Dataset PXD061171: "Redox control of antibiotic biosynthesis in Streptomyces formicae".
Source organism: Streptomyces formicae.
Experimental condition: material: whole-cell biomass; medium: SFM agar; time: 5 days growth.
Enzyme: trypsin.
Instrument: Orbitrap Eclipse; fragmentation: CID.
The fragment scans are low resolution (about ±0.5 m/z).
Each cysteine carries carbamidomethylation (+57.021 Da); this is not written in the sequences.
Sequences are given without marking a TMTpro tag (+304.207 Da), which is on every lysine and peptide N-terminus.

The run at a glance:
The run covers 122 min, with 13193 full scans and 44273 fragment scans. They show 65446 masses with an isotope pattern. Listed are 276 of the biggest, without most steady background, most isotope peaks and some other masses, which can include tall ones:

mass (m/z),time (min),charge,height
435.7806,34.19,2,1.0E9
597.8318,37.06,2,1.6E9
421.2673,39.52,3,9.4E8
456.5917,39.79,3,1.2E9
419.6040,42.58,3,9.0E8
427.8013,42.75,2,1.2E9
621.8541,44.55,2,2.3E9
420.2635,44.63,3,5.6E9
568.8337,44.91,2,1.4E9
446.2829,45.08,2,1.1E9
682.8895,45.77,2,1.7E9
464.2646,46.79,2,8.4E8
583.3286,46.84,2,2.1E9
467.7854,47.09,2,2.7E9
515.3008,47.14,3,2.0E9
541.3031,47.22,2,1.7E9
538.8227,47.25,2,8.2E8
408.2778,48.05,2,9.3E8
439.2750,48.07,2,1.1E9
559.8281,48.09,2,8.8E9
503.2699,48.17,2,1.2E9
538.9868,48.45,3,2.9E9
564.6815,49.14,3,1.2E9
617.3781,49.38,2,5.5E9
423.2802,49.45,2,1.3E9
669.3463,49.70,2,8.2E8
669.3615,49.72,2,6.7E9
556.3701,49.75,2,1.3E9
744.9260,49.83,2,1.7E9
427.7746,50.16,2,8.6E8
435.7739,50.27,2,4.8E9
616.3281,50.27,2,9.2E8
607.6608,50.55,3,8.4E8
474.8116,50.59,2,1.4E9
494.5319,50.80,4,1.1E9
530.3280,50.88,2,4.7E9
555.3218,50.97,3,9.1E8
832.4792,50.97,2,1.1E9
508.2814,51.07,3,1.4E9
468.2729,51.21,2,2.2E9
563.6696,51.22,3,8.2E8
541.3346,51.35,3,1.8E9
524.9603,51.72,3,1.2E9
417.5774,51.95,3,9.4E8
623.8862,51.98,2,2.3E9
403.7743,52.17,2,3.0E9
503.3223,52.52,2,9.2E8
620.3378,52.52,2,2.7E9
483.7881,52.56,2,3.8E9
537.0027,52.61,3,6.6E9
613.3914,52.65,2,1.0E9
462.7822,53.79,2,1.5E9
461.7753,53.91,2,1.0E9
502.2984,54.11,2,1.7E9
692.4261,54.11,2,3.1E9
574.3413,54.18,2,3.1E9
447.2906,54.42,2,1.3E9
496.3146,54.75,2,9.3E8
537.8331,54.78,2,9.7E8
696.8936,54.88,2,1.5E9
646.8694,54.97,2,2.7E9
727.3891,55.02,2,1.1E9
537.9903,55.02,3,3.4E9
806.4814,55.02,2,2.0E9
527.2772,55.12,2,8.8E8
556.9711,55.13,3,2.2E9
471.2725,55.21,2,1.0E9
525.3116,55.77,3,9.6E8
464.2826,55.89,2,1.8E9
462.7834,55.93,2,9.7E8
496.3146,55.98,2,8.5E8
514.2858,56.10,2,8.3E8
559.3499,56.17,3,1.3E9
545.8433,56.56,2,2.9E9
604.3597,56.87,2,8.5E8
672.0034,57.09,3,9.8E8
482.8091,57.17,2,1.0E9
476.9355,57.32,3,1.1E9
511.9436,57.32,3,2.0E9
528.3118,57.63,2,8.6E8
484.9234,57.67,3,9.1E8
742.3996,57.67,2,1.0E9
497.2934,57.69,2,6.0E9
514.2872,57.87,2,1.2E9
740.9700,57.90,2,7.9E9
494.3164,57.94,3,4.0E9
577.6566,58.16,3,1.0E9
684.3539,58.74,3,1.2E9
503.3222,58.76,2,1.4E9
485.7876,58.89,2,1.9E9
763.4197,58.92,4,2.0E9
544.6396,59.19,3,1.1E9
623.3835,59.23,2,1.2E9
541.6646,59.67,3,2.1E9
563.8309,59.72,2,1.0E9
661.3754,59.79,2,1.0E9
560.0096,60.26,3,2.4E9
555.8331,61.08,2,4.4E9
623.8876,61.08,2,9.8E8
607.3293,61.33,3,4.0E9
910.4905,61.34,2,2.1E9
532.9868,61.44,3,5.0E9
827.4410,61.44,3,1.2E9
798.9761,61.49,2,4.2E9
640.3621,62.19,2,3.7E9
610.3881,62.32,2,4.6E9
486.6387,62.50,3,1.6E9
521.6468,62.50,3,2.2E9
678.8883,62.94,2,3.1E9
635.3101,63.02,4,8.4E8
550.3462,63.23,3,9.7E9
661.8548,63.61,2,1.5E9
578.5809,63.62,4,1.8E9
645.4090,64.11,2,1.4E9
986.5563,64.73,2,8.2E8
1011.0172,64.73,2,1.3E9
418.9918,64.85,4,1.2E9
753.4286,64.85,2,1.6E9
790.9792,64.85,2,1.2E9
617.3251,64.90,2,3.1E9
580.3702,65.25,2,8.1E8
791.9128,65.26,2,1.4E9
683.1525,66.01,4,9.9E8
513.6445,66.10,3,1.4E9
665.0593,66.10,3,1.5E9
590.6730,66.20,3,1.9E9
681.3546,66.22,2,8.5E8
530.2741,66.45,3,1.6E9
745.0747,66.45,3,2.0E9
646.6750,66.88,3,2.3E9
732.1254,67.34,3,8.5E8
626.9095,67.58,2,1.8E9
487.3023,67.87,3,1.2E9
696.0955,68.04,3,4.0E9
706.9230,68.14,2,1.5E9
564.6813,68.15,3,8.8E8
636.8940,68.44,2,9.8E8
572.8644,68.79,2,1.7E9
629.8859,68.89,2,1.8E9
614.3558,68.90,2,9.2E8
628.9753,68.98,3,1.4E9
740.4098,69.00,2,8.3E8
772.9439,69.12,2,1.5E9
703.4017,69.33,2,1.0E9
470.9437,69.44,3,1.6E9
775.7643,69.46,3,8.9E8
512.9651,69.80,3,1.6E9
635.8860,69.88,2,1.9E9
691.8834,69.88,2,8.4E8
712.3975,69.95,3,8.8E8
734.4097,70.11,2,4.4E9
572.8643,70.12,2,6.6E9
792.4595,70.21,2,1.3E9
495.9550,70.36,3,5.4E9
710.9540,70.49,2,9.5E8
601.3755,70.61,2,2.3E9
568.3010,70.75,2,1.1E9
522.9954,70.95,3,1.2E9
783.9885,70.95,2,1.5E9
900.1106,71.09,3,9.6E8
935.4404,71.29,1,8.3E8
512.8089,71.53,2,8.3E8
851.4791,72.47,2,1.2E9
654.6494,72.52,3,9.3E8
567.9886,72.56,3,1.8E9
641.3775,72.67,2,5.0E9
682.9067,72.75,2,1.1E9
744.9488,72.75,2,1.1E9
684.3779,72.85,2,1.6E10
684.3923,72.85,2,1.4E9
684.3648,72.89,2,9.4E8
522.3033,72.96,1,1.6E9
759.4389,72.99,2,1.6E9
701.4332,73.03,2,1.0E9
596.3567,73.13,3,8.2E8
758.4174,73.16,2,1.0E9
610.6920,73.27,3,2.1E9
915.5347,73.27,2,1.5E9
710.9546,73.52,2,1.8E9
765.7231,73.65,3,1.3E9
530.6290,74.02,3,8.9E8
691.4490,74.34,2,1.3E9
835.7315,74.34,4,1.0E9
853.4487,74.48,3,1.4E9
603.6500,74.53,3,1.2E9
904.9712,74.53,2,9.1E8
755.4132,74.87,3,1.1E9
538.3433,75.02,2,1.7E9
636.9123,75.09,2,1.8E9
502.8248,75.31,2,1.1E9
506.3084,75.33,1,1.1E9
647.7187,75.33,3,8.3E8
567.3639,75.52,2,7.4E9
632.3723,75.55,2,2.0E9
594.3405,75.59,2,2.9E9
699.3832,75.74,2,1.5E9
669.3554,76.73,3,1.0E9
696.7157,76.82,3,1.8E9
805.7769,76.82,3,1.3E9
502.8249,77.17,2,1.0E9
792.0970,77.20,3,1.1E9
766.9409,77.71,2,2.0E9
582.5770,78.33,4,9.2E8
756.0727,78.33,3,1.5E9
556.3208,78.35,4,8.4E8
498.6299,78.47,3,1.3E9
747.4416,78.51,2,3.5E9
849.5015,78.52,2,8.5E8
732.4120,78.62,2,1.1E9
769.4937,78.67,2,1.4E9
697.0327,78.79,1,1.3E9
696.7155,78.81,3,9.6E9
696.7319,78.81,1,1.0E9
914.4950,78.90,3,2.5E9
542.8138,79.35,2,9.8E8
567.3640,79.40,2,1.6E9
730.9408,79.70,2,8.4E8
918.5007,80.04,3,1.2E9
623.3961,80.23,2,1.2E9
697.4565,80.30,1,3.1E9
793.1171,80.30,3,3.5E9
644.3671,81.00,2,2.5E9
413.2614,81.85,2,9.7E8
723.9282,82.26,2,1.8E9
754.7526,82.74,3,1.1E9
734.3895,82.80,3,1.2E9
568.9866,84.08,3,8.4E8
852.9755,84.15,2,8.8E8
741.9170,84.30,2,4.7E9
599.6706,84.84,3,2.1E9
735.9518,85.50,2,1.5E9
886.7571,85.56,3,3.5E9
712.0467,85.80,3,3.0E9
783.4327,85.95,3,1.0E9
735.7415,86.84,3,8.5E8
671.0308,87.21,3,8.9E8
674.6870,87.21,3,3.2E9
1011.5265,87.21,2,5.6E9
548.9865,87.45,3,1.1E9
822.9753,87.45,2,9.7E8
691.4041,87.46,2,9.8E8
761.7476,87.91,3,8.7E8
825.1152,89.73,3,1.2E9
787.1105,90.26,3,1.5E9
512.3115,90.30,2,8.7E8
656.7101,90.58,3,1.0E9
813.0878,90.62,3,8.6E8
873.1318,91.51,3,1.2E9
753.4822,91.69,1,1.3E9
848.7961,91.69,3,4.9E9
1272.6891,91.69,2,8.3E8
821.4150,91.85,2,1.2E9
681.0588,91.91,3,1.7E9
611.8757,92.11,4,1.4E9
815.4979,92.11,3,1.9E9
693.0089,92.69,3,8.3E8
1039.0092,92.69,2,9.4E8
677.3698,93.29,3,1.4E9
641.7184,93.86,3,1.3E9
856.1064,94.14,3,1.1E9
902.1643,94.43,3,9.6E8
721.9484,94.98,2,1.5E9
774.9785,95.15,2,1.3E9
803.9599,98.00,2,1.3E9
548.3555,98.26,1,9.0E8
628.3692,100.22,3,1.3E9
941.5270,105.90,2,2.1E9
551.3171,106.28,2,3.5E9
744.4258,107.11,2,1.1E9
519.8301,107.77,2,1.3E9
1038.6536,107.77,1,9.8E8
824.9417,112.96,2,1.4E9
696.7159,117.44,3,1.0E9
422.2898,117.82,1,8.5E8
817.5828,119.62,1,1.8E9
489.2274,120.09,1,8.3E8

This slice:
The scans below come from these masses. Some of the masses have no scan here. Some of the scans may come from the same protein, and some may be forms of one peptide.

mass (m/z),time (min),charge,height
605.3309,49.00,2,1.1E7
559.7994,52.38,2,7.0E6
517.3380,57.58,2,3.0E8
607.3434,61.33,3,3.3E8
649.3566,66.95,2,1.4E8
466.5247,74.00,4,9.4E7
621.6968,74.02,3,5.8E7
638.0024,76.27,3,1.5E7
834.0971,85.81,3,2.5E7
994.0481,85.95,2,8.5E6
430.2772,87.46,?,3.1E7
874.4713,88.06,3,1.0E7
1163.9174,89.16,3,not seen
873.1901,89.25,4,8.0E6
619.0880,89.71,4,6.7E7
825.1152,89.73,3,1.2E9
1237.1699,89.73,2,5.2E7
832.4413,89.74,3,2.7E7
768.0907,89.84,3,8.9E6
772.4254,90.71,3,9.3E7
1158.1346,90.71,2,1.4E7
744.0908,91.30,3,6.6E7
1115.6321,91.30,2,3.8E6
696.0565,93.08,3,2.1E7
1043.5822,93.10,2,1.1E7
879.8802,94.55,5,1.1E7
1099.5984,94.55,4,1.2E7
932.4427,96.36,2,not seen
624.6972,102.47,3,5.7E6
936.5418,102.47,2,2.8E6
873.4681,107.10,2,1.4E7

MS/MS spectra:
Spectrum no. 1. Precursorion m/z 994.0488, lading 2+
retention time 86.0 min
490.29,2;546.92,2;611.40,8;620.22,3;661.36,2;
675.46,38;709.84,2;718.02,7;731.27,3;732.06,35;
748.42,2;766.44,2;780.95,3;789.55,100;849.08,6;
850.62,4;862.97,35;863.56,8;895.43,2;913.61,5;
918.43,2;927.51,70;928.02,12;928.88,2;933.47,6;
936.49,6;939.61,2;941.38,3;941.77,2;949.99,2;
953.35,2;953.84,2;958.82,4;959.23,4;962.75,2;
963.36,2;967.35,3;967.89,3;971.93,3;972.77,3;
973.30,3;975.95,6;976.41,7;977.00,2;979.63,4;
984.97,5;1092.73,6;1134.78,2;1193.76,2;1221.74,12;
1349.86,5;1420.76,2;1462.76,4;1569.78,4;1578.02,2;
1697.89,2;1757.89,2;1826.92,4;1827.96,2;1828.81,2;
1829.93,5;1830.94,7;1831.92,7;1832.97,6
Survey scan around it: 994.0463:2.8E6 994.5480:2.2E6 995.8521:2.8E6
Interpretation: LKELEQIDFED (99%)
Ion assignments:
* 620.22 = y5-H2O
* 675.46 = b6++
* 732.06 = b7++
* 789.55 = b8++
* 850.62 = b2
* 862.97 = b9++
* 895.43 = y7
* 927.51 = b10++
* 979.63 = b3
* 984.97 = p-H2O++
* 1092.73 = b4
* 1221.74 = b5
* 1349.86 = b6
* 1462.76 = b7
* 1569.78 = y10
* 1578.02 = b8

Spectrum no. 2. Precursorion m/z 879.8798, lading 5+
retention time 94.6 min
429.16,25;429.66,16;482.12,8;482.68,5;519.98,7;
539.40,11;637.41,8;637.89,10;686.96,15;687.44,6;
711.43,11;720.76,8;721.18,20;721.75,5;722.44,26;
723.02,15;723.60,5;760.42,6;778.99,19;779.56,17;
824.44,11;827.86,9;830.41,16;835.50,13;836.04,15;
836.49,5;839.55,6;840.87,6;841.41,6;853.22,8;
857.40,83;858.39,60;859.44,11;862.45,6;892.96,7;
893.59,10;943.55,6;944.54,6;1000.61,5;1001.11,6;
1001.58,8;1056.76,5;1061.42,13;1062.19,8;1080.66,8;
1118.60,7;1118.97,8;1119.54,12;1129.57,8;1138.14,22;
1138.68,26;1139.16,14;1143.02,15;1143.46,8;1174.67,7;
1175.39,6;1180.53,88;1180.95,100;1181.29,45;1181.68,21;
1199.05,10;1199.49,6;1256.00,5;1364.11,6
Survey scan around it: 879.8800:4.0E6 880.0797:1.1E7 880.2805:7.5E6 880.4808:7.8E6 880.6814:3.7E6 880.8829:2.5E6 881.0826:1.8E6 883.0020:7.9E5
Interpretation: KLNIPVVAILDTNCDPDEVDYKIPGNDDAIR (99%)
Ion assignments:
* 429.16 = y8++
* 539.40 = b4++
* 637.89 = b6++
* 686.96 = b7++
* 722.44 = b8++
* 760.42 = y7
* 778.99 = b9++
* 836.04 = b10++
* 857.40 = y8
* 1000.61 = b13++
* 1061.42 = y16++
* 1080.66 = b14++
* 1118.60 = y17++
* 1138.14 = b15++
* 1143.02 = b22+++
* 1174.67 = b5
* 1180.53 = b23+++
* 1199.05 = y18++

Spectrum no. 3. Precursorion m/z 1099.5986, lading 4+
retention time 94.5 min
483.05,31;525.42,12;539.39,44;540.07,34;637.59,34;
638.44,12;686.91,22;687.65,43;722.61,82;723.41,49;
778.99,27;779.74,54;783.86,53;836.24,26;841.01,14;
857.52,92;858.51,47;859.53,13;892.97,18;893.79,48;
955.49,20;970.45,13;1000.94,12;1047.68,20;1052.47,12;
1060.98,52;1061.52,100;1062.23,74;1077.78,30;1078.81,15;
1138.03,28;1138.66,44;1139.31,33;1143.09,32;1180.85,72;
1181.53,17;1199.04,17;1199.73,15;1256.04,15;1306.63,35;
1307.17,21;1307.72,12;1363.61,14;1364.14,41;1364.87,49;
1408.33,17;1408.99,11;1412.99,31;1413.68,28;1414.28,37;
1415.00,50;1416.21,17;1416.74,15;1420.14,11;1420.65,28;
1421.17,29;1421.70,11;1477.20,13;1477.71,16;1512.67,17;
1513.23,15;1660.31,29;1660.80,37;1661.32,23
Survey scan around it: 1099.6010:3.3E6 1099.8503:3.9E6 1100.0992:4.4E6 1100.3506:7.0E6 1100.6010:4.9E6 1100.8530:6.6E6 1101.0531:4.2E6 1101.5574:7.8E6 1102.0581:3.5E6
Same neutral mass as scan 2, in a different charge state and at about the same time. Shared peaks include scan 2's b7++, b8++, b9++, b13++, b15++, y8, y16++ and y18++.
Interpretation: KLNIPVVAILDTNCDPDEVDYKIPGNDDAIR (99%)
Ion assignments:
* 483.05 = b3++
* 539.39 = b4++
* 637.59 = b6++
* 686.91 = b7++
* 722.61 = b8++
* 778.99 = b9++
* 841.01 = y12++
* 857.52 = y8
* 858.51 = y8 isotope
* 892.97 = b11++
* 970.45 = y9
* 1000.94 = b13++
* 1061.52 = y16++
* 1077.78 = b4
* 1078.81 = b4 isotope
* 1138.03 = b15++
* 1199.04 = y18++
* 1363.61 = y21++
* 1420.65 = y22++
* 1477.20 = y23++
* 1512.67 = y24++
* 1660.31 = y27++

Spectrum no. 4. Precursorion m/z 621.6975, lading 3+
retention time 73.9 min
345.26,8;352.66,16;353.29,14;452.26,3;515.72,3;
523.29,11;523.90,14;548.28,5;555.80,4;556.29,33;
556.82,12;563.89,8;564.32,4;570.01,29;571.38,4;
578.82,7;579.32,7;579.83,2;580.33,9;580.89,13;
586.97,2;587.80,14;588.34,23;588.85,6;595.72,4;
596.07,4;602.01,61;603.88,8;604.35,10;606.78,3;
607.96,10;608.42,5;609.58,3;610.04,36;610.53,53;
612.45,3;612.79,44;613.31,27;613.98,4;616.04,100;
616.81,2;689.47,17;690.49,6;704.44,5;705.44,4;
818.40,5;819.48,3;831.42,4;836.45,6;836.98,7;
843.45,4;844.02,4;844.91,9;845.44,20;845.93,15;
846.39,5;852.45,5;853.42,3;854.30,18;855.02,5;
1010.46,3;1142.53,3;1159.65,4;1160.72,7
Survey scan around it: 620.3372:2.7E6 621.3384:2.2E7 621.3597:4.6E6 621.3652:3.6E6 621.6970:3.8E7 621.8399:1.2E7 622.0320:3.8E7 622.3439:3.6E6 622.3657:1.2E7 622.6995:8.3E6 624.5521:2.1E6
Interpretation: RLDELIDRYPLR (99%)
Ion assignments:
* 352.66 = y5++
* 523.29 = y8++ or b6++
* 548.28 = y4
* 556.29 = b2-H2O
* 580.33 = b7++
* 587.80 = y9++
* 616.04 = p-H2O+++
* 689.47 = b3
* 690.49 = b3 isotope
* 704.44 = y5
* 818.40 = b4
* 845.44 = b11++
* 1159.65 = b7

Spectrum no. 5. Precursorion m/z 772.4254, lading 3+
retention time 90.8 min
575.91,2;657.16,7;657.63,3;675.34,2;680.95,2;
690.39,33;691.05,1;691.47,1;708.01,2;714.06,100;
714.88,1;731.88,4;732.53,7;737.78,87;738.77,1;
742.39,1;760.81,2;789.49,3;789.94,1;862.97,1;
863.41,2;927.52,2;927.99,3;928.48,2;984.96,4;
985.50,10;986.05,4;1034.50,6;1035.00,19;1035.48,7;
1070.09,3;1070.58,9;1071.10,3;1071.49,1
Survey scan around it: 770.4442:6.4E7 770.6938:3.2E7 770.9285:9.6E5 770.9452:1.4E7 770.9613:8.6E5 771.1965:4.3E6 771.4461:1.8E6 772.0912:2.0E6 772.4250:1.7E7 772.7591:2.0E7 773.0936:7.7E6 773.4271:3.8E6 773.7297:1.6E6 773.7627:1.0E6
Interpretation: LKELEQIDFEDVAAS (90%)
Ion assignments:
* 731.88 = b7++
* 789.49 = b8++
* 985.50 = b11++
* 1035.00 = b12++
* 1070.58 = b13++

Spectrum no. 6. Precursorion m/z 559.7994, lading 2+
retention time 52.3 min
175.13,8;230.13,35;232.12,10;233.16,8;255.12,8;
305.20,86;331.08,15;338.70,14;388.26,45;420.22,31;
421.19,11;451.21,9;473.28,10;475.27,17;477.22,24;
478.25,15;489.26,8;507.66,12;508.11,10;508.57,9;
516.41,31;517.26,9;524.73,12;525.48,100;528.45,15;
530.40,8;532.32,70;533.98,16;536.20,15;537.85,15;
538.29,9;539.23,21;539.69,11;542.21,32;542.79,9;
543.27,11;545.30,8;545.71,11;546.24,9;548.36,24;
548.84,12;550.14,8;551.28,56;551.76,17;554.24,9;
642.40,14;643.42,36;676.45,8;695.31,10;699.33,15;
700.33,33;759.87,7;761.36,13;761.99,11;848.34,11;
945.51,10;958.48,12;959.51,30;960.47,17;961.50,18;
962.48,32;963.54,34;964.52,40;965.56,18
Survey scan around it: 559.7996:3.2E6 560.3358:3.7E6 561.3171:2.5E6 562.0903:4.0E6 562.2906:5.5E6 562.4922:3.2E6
Interpretation: not identified

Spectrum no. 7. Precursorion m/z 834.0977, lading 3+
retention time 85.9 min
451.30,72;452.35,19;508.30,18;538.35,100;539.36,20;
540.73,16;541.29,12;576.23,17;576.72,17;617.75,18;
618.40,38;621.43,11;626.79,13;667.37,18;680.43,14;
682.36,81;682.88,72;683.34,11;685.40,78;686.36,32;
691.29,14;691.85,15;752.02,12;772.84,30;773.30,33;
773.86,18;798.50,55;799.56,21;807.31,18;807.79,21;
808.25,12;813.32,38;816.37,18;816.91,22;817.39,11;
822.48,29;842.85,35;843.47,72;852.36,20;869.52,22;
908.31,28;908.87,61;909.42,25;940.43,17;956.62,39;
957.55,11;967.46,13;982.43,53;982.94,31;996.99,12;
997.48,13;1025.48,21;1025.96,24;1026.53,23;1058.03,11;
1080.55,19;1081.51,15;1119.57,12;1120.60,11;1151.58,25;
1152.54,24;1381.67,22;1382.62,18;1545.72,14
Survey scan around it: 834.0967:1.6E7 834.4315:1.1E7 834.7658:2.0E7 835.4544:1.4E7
Interpretation: EFVGDDIATEYSALM[+15.9949]SK (99%)
Ion assignments:
* 451.30 = y1
* 452.35 = y1 isotope
* 538.35 = y2
* 539.36 = y2 isotope
* 576.23 = b8++
* 626.79 = b9++
* 667.37 = y3-H2O
* 680.43 = b3
* 682.36 = b10-H2O++
* 685.40 = y3
* 686.36 = y3 isotope
* 691.29 = b10++
* 773.30 = b11++
* 798.50 = y4
* 799.56 = y4 isotope
* 842.85 = b13-H2O++
* 869.52 = y5
* 908.87 = b14++
* 956.62 = y6
* 957.55 = y6 isotope
* 967.46 = b6
* 982.43 = b15++
* 1025.96 = b16++
* 1080.55 = b7
* 1081.51 = b7 isotope
* 1119.57 = y7
* 1151.58 = b8
* 1381.67 = b10
* 1382.62 = b10 isotope

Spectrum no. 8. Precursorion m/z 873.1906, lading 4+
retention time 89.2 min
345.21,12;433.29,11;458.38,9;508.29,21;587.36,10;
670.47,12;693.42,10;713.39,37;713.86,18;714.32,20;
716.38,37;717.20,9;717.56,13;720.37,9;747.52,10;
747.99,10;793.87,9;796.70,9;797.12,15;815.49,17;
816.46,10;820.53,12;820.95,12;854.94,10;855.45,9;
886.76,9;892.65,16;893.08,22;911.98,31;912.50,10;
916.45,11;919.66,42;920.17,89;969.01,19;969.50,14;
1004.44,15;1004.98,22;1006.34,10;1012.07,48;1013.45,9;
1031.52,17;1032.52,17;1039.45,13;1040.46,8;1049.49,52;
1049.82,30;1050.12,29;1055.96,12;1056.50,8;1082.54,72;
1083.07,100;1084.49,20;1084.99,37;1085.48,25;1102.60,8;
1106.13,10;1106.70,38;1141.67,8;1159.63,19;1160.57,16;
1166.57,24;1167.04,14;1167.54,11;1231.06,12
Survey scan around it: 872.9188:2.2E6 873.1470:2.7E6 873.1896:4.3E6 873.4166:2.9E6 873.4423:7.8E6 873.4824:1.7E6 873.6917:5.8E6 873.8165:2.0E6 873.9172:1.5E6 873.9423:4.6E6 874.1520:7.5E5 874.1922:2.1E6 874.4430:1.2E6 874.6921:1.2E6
Interpretation: QPPSGELAGQRPWIDACYGADTVEEIVAR (99%)
Ion assignments:
* 345.21 = y3
* 433.29 = b1
* 458.38 = y4
* 587.36 = y5
* 713.39 = b11++
* 716.38 = y6
* 717.20 = y6 isotope
* 815.49 = y7
* 816.46 = y7 isotope
* 854.94 = b13++
* 911.98 = b14++
* 916.45 = y8
* 969.01 = b15++
* 1004.98 = b16++
* 1013.45 = b7 or y9-H2O
* 1031.52 = y9
* 1084.99 = b17++
* 1102.60 = y10
* 1141.67 = b9 or y11-H2O
* 1159.63 = y11
* 1160.57 = y11 isotope

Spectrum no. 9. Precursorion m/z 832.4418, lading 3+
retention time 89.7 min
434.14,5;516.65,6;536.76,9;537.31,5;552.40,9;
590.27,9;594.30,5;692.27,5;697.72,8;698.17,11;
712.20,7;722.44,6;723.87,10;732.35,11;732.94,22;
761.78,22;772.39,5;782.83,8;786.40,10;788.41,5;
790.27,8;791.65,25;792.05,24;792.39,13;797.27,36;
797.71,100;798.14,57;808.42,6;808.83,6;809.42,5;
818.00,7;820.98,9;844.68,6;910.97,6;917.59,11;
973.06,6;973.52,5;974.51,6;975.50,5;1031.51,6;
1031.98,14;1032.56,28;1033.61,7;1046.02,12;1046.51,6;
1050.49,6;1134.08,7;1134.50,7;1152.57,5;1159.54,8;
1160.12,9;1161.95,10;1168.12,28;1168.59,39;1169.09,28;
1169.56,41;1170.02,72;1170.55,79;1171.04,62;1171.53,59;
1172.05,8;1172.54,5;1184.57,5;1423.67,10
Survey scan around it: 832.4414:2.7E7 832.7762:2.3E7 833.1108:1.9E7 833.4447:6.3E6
Interpretation: no reliable match

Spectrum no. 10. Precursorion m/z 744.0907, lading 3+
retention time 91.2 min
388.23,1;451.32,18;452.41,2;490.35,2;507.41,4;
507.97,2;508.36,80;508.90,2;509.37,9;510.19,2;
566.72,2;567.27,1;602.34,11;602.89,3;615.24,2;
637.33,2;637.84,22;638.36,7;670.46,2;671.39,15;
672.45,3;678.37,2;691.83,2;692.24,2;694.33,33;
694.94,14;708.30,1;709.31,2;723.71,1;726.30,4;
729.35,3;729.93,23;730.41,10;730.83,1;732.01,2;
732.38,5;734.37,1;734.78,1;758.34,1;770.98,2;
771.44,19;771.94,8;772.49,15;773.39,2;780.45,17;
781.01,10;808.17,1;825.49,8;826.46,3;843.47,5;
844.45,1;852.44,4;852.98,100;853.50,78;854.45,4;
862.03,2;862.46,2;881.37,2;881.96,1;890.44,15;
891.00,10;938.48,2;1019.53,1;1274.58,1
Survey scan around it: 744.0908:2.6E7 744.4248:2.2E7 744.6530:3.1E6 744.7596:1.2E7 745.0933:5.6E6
Interpretation: DENGTVVLAAIATYGK (90%)
Ion assignments:
* 451.32 = y1
* 452.41 = y1 isotope
* 490.35 = y2-H2O
* 508.36 = y2
* 602.34 = b9++
* 637.84 = b10++
* 671.39 = y3
* 672.45 = y3 isotope
* 694.33 = b11++
* 729.93 = b12++
* 771.44 = b13-H2O++
* 772.49 = y4
* 773.39 = y4 isotope
* 780.45 = b13++
* 825.49 = y5-H2O
* 843.47 = y5
* 844.45 = y5 isotope
* 852.98 = b14-H2O++
* 862.03 = b14++
* 890.44 = b15++

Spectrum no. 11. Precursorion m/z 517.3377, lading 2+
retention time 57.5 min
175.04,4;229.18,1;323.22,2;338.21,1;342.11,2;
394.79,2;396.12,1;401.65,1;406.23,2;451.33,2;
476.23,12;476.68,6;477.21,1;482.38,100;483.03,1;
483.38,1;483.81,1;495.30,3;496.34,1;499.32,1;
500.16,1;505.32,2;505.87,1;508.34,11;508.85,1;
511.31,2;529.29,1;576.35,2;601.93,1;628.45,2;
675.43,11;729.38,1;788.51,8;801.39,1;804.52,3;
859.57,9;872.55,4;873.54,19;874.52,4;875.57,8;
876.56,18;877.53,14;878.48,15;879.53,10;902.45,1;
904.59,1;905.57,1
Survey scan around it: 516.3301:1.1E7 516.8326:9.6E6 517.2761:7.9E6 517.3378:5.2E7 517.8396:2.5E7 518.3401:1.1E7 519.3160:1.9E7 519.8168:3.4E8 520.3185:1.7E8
Interpretation: TVAVLAR (90%)
Ion assignments:
* 175.04 = y1
* 406.23 = b1
* 505.32 = b2
* 508.34 = p-H2O++
* 511.31 = y5-H2O
* 628.45 = y6
* 675.43 = b4
* 788.51 = b5
* 859.57 = b6

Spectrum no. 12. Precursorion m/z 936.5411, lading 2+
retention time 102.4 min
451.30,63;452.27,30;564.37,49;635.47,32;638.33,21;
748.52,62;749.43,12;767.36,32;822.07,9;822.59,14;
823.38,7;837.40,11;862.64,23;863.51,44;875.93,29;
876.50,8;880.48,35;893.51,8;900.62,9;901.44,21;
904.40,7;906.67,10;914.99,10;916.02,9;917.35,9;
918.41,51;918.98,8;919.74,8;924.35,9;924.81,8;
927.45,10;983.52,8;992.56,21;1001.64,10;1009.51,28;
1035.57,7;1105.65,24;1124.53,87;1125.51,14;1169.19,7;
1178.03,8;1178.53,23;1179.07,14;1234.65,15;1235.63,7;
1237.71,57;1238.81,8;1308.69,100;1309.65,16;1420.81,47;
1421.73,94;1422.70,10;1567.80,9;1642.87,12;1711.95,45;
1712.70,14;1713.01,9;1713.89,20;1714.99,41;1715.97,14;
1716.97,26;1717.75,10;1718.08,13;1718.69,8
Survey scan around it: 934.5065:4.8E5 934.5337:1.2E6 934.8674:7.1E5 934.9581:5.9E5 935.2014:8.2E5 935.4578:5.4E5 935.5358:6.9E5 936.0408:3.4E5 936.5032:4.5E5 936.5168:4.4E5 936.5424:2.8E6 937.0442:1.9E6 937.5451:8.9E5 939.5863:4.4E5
Interpretation: FWELEDLAIK (99%)
Ion assignments:
* 451.30 = y1
* 452.27 = b1
* 564.37 = y2
* 635.47 = y3
* 638.33 = b2
* 748.52 = y4
* 767.36 = b3
* 863.51 = y5
* 880.48 = b4
* 927.45 = p-H2O++
* 992.56 = y6
* 1009.51 = b5
* 1105.65 = y7
* 1124.53 = b6
* 1125.51 = b6 isotope
* 1234.65 = y8
* 1235.63 = y8 isotope
* 1237.71 = b7
* 1238.81 = b7 isotope
* 1308.69 = b8
* 1309.65 = b8 isotope
* 1420.81 = y9
* 1421.73 = b9
* 1422.70 = b9 isotope

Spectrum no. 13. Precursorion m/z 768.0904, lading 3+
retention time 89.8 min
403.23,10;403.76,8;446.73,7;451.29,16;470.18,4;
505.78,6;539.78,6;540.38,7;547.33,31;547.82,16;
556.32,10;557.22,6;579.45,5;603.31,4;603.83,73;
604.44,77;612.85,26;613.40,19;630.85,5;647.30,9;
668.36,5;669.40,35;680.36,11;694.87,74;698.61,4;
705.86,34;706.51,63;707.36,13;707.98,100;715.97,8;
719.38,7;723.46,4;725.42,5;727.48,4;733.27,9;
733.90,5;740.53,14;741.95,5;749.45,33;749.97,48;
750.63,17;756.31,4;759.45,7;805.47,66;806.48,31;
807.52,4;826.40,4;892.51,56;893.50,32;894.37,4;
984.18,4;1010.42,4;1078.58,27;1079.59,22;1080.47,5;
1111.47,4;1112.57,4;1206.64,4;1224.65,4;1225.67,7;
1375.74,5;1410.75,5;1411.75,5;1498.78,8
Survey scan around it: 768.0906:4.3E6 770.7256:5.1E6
Interpretation: YASAELATLWSPEQK (99%)
Ion assignments:
* 403.23 = y4++
* 446.73 = y5++
* 451.29 = y1
* 505.78 = b7++
* 539.78 = y6++
* 547.33 = b8-H2O++
* 556.32 = b8++
* 579.45 = y2
* 603.83 = b9-H2O++
* 612.85 = b9++
* 647.30 = y8++
* 669.40 = a4
* 680.36 = b4-NH3
* 705.86 = b10++
* 740.53 = b11-H2O++
* 749.45 = b11++
* 805.47 = y4
* 806.48 = y4 isotope
* 826.40 = b5
* 892.51 = y5
* 893.50 = y5 isotope
* 1010.42 = b7
* 1078.58 = y6
* 1079.59 = y6 isotope
* 1111.47 = b8
* 1206.64 = b9-H2O
* 1224.65 = b9
* 1410.75 = b10

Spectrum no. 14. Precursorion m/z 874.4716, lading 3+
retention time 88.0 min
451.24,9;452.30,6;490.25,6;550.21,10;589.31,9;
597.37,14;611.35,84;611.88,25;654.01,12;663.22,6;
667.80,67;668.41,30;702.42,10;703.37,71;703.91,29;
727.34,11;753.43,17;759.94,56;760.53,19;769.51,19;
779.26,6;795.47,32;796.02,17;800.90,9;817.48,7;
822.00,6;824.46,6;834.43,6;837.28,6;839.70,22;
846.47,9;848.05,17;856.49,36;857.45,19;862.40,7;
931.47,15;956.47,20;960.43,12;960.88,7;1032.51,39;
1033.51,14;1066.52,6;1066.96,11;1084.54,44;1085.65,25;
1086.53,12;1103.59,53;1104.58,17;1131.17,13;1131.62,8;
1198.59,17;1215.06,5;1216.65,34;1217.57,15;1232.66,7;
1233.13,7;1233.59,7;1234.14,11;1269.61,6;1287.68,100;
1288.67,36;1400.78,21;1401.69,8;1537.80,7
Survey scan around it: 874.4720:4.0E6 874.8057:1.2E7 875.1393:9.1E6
Interpretation: FYGGAGVQHIALATNDIVESVR (99%)
Ion assignments:
* 452.30 = b1
* 490.25 = y4
* 589.31 = y5
* 597.37 = b2-H2O
* 611.35 = b9++
* 667.80 = b10++
* 702.42 = y6
* 703.37 = b11++
* 759.94 = b12++
* 769.51 = y14++
* 795.47 = b13++
* 817.48 = y7
* 824.46 = y15-H2O++
* 931.47 = y8
* 956.47 = b7
* 960.43 = b16++
* 1032.51 = y9
* 1033.51 = y9 isotope
* 1066.96 = b18++
* 1084.54 = b8
* 1103.59 = y10
* 1104.58 = y10 isotope
* 1131.17 = b19++
* 1198.59 = y11-H2O
* 1215.06 = b21-H2O++
* 1216.65 = y11
* 1217.57 = y11 isotope
* 1269.61 = y12-H2O
* 1287.68 = y12
* 1288.67 = y12 isotope
* 1400.78 = y13
* 1401.69 = y13 isotope
* 1537.80 = y14

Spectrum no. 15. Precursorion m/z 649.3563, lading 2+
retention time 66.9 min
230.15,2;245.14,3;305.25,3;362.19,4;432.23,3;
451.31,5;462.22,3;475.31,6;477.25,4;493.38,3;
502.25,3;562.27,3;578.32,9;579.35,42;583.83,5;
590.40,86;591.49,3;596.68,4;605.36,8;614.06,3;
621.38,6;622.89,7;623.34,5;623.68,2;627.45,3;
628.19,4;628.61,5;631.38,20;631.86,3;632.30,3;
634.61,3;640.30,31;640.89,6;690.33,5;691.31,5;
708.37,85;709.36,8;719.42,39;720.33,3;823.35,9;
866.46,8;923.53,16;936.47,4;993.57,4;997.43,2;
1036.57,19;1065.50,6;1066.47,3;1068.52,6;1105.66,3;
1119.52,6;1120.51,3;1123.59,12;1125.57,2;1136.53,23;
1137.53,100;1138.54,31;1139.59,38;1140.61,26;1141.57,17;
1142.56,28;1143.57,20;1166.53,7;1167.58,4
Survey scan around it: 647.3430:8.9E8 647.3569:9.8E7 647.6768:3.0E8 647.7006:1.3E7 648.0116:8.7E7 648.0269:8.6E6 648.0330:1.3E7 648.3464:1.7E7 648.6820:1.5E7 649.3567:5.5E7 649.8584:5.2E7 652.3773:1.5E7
Interpretation: GIDEFGISR (99%)
Ion assignments:
* 245.14 = y2-NH3
* 362.19 = b1
* 432.23 = y4
* 475.31 = b2
* 579.35 = y5
* 590.40 = b3
* 591.49 = b3 isotope
* 640.30 = p-H2O++
* 690.33 = y6-H2O
* 708.37 = y6
* 709.36 = y6 isotope
* 719.42 = b4
* 720.33 = b4 isotope
* 823.35 = y7
* 866.46 = b5
* 923.53 = b6
* 936.47 = y8
* 1036.57 = b7
* 1105.66 = b8-H2O
* 1123.59 = b8

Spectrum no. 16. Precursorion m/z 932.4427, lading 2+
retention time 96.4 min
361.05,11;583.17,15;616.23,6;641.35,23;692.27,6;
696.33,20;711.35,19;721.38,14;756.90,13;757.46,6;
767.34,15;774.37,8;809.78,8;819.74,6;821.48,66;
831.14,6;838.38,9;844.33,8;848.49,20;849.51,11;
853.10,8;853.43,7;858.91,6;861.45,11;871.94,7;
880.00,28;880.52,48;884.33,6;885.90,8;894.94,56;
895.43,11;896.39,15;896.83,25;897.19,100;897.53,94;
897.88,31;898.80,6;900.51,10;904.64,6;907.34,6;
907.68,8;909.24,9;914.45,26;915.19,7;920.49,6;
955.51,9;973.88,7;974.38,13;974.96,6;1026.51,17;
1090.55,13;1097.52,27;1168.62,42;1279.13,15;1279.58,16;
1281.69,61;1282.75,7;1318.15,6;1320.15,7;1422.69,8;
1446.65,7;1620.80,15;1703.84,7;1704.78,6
Interpretation: unidentified

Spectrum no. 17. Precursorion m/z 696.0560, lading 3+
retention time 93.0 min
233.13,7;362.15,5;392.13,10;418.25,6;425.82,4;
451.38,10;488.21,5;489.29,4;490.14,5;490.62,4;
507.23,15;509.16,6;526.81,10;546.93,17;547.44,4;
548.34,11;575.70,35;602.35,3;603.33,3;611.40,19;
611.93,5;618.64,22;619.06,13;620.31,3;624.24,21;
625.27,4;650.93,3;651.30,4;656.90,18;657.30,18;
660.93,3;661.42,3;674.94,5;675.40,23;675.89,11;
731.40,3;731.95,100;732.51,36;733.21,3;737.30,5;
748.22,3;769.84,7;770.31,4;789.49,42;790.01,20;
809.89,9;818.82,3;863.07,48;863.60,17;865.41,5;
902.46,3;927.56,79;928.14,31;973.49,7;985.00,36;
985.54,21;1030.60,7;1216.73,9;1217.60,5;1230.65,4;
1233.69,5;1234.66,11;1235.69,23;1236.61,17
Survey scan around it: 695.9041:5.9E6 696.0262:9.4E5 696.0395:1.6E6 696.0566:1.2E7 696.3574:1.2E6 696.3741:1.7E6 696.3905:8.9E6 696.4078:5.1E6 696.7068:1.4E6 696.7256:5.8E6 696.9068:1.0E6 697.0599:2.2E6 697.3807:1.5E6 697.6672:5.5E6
Against scan 1, the neutral mass is about 99.06 Da heavier. Recurring here: scan 1's b6++, b7++, b8++, b9++ and b10++.
Interpretation: LKELEQIDFEDV (99%)
Ion assignments:
* 233.13 = y2
* 362.15 = y3
* 418.25 = b1
* 425.82 = b2++
* 509.16 = y4
* 546.93 = b4++
* 611.40 = b5++
* 624.24 = y5
* 625.27 = y5 isotope
* 675.40 = b6++
* 731.95 = b7++
* 737.30 = y6
* 789.49 = b8++
* 863.07 = b9++
* 865.41 = y7
* 927.56 = b10++
* 985.00 = b11++

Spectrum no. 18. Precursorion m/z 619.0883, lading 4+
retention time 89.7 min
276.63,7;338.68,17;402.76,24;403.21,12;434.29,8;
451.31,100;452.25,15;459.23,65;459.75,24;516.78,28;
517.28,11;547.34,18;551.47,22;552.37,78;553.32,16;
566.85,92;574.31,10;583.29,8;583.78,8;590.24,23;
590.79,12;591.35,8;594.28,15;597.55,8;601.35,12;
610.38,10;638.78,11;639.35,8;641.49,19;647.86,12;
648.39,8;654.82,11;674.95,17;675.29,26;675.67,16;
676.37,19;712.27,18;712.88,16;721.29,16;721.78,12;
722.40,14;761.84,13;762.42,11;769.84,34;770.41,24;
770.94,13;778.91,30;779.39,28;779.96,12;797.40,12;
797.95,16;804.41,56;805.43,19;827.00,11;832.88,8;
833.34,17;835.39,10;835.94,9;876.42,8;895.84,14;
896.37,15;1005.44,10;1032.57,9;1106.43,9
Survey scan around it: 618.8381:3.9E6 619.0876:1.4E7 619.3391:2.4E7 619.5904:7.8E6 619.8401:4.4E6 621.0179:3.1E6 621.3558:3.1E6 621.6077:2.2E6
Interpretation: ELEQIDFEDVAASGLTK (99%)
Ion assignments:
* 276.63 = y2++
* 434.29 = b1
* 451.31 = y1
* 452.25 = y1 isotope
* 459.23 = b5++
* 547.34 = b2
* 552.37 = y2
* 553.32 = y2 isotope
* 583.29 = y9++
* 647.86 = y10++
* 654.82 = b8++
* 721.29 = y11++
* 761.84 = b10++
* 778.91 = y12++
* 797.40 = b11++
* 804.41 = b4
* 805.43 = b4 isotope
* 832.88 = b12++
* 835.39 = y13++
* 876.42 = b13++
* 1032.57 = b6

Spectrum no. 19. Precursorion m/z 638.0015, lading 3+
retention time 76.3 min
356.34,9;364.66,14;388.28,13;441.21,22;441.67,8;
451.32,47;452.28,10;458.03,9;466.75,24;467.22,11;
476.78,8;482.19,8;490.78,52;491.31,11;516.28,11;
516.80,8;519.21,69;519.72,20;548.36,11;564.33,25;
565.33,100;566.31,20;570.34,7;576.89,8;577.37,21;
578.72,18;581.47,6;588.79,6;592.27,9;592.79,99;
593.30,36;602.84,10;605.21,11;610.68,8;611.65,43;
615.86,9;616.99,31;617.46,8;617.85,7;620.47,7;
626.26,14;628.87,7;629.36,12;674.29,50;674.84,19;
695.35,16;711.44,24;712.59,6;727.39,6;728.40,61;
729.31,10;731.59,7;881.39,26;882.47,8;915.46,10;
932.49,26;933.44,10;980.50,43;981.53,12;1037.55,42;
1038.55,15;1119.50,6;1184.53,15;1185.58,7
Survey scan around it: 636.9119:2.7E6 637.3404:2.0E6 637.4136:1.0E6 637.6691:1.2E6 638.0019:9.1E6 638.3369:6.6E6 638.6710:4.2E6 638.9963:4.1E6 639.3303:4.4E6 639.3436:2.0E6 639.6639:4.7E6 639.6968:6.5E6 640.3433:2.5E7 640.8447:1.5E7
Interpretation: M[+15.9949]NEWVGFYNK (99%)
Ion assignments:
* 451.32 = y1
* 466.75 = y5++
* 490.78 = b5++
* 516.28 = y6++
* 519.21 = b6++
* 548.36 = y2-NH3 or b2-H2O
* 565.33 = y2
* 592.79 = b7++
* 674.29 = b8++ or y8++
* 695.35 = b3
* 711.44 = y3-NH3
* 712.59 = y3-NH3 isotope
* 728.40 = y3
* 729.31 = y3 isotope
* 731.59 = b9++
* 881.39 = b4
* 882.47 = b4 isotope
* 915.46 = y5-NH3
* 932.49 = y5
* 933.44 = y5 isotope
* 980.50 = b5
* 981.53 = b5 isotope
* 1037.55 = b6
* 1038.55 = b6 isotope
* 1184.53 = b7
* 1185.58 = b7 isotope

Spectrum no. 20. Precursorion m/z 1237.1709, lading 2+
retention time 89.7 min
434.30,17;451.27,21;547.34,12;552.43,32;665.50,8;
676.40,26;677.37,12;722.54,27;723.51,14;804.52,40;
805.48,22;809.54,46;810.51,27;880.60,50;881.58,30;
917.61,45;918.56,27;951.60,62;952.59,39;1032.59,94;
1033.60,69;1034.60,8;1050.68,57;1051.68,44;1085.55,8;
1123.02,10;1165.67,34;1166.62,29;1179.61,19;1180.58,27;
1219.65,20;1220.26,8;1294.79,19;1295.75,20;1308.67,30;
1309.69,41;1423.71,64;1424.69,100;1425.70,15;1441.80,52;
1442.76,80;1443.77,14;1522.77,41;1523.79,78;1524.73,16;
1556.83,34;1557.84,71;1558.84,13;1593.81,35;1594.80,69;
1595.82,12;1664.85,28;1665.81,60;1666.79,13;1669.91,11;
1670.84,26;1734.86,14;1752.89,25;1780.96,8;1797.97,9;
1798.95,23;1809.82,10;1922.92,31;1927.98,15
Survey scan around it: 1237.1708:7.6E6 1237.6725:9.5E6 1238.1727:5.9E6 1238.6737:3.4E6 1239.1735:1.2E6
The same neutral mass as scan 18, in a different charge state and at about the same time. Recurring here: scan 18's b1, b2, b4, b6, y1 and y2.
Interpretation: ELEQIDFEDVAASGLTK (99%)
Ion assignments:
* 434.30 = b1
* 451.27 = y1
* 547.34 = b2
* 552.43 = y2
* 665.50 = y3
* 676.40 = b3
* 677.37 = b3 isotope
* 722.54 = y4
* 723.51 = y4 isotope
* 804.52 = b4
* 805.48 = b4 isotope
* 809.54 = y5
* 810.51 = y5 isotope
* 880.60 = y6
* 881.58 = y6 isotope
* 917.61 = b5
* 918.56 = b5 isotope
* 951.60 = y7
* 952.59 = y7 isotope
* 1032.59 = b6
* 1033.60 = b6 isotope
* 1050.68 = y8
* 1051.68 = y8 isotope
* 1165.67 = y9
* 1166.62 = y9 isotope
* 1179.61 = b7
* 1294.79 = y10
* 1308.67 = b8
* 1423.71 = b9
* 1441.80 = y11
* 1522.77 = b10
* 1556.83 = y12
* 1593.81 = b11
* 1664.85 = b12
* 1669.91 = y13
* 1734.86 = b13-NH3
* 1780.96 = y14-NH3 or a14
* 1797.97 = y14

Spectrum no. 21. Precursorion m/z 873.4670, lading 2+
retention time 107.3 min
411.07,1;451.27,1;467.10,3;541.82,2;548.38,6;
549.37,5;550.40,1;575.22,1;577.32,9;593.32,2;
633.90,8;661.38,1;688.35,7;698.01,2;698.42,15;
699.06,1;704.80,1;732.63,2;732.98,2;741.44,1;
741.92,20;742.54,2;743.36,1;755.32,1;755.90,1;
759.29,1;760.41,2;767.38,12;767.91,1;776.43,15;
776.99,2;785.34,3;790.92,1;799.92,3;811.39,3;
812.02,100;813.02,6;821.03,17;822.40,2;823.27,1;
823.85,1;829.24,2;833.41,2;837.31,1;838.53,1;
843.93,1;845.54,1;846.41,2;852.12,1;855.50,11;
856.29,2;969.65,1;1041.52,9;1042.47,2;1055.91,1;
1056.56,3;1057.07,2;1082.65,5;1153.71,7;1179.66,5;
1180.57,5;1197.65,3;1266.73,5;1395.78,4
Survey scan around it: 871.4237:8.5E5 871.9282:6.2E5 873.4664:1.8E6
Interpretation: EFLQFLALESSAS (90%)
Ion assignments:
* 822.40 = b4
* 823.27 = b4 isotope
* 1082.65 = b6
* 1153.71 = b7
* 1266.73 = b8
* 1395.78 = b9

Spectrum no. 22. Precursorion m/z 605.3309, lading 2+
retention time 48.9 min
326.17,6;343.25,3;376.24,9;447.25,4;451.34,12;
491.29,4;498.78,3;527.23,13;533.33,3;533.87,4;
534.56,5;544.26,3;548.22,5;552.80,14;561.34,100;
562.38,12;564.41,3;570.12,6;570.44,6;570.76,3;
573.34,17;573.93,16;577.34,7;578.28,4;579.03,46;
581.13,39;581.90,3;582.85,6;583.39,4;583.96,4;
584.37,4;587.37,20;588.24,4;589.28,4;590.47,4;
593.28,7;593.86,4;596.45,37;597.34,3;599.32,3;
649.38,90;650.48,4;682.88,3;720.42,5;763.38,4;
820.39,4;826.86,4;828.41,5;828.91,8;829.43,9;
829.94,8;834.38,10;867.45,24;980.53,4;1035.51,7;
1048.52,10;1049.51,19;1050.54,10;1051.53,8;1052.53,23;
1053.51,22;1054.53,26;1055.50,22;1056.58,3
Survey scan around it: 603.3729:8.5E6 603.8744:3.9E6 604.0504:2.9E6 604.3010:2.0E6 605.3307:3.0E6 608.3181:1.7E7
Interpretation: AASDAFPAR (99%)
Ion assignments:
* 326.17 = y3-NH3
* 343.25 = y3
* 376.24 = b1
* 447.25 = b2
* 544.26 = y5-NH3
* 561.34 = y5
* 562.38 = y5 isotope
* 596.45 = p-H2O++
* 649.38 = b4
* 650.48 = b4 isotope
* 720.42 = b5
* 763.38 = y7
* 834.38 = y8
* 867.45 = b6
* 1035.51 = b8

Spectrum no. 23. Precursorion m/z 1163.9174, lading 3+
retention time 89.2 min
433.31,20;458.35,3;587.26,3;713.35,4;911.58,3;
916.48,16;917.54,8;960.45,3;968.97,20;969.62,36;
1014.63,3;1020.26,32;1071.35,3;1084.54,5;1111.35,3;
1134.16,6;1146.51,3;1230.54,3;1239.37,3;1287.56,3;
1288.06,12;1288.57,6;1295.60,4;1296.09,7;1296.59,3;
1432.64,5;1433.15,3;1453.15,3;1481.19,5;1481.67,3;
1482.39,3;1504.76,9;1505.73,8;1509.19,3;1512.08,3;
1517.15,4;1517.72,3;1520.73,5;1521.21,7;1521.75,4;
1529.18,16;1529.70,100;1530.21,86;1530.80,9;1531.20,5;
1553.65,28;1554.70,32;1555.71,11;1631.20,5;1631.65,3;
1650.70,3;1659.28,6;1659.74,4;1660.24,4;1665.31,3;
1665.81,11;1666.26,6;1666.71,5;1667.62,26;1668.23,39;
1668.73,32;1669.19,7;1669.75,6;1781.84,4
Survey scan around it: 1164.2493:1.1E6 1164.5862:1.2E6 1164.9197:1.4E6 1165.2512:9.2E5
The same neutral mass as scan 8, at another charge and at about the same time. Recurring here: scan 8's b1, b11++, b14++, b15++, y4, y5 and y8.
Interpretation: QPPSGELAGQRPWIDACYGADTVEEIVAR (99%)
Ion assignments:
* 433.31 = b1
* 458.35 = y4
* 587.26 = y5
* 713.35 = b11++
* 911.58 = b14++
* 916.48 = y8
* 917.54 = y8 isotope
* 968.97 = b15++
* 1020.26 = y28+++
* 1111.35 = y19++
* 1239.37 = y22++
* 1288.06 = b21++
* 1295.60 = y23++
* 1504.76 = b12-H2O
* 1505.73 = b12-H2O isotope
* 1529.70 = y28++
* 1553.65 = y14
* 1554.70 = y14 isotope
* 1650.70 = y15-H2O
* 1668.73 = y15
* 1781.84 = y16

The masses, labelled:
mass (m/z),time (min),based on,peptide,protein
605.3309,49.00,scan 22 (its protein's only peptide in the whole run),AASDAFPAR,Spermidine synthase (A0A291Q3J9) (rests on one peptide)
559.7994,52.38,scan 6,unknown,-
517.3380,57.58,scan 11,TVAVLAR,Adenylosuccinate lyase (A0A291Q115)
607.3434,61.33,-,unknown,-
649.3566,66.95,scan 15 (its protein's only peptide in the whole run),GIDEFGISR,2-epi-5-epi-valiolone synthase (A0A291Q1V0) (rests on one peptide)
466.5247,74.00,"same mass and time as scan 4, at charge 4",RLDELIDRYPLR,Adenylosuccinate lyase (A0A291Q115)
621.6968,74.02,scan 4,RLDELIDRYPLR,Adenylosuccinate lyase (A0A291Q115)
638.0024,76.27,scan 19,M[+15.9949]NEWVGFYNK,4-hydroxyphenylpyruvate dioxygenase (A0A291Q949)
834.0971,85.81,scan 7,EFVGDDIATEYSALM[+15.9949]SK,4-hydroxyphenylpyruvate dioxygenase (A0A291Q949)
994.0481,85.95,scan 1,LKELEQIDFED,rpsB
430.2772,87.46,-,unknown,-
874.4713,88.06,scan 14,FYGGAGVQHIALATNDIVESVR,4-hydroxyphenylpyruvate dioxygenase (A0A291Q949)
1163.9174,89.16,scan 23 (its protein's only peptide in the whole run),QPPSGELAGQRPWIDACYGADTVEEIVAR,3-hydroxyisobutyryl-CoA hydrolase (A0A291QMC7) (rests on one peptide)
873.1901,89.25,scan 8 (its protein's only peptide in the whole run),QPPSGELAGQRPWIDACYGADTVEEIVAR,3-hydroxyisobutyryl-CoA hydrolase (A0A291QMC7) (rests on one peptide)
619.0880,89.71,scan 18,ELEQIDFEDVAASGLTK,rpsB
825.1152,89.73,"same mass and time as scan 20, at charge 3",ELEQIDFEDVAASGLTK,rpsB
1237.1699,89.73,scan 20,ELEQIDFEDVAASGLTK,rpsB
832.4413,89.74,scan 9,unknown,-
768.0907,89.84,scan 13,YASAELATLWSPEQK,Adenylosuccinate lyase (A0A291Q115)
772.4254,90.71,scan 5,LKELEQIDFEDVAAS,rpsB
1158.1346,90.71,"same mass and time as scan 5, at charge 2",LKELEQIDFEDVAAS,rpsB
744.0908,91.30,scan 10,DENGTVVLAAIATYGK,4-hydroxyphenylpyruvate dioxygenase (A0A291Q949)
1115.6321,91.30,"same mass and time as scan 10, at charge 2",DENGTVVLAAIATYGK,4-hydroxyphenylpyruvate dioxygenase (A0A291Q949)
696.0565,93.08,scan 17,LKELEQIDFEDV,rpsB
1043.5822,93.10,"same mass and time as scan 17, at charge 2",LKELEQIDFEDV,rpsB
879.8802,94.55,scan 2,KLNIPVVAILDTNCDPDEVDYKIPGNDDAIR,rpsB
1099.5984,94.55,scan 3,KLNIPVVAILDTNCDPDEVDYKIPGNDDAIR,rpsB
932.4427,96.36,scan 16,unknown,-
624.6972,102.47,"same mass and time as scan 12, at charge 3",FWELEDLAIK,DNA-binding protein in cluster with Type I restriction-modification system (A0A291Q7G7)
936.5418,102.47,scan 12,FWELEDLAIK,DNA-binding protein in cluster with Type I restriction-modification system (A0A291Q7G7)
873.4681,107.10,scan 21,EFLQFLALESSAS,DNA-binding protein in cluster with Type I restriction-modification system (A0A291Q7G7)

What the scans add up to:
- Scans 1, 2, 3, 5, 17, 18 and 20: 5 peptides of Small ribosomal subunit protein uS2 (rpsB, A0A291QG86). These scans cover residues 114-132 and 179-209 of its 307 residues.
- Scans 4, 11 and 13: 3 peptides of Adenylosuccinate lyase (KY5_0401, A0A291Q115). These scans cover residues 20-34, 132-138 and 182-193 of its 482 residues.
- Scans 7, 10, 14 and 19: 4 peptides of 4-hydroxyphenylpyruvate dioxygenase (KY5_3070c, A0A291Q949). These scans cover residues 136-151, 200-209, 218-234 and 265-286 of its 384 residues.
- Scans 12 and 21: 2 peptides of DNA-binding protein in cluster with Type I restriction-modification system (KY5_2653c, A0A291Q7G7). These scans cover residues 97-109 and 258-267 of its 298 residues.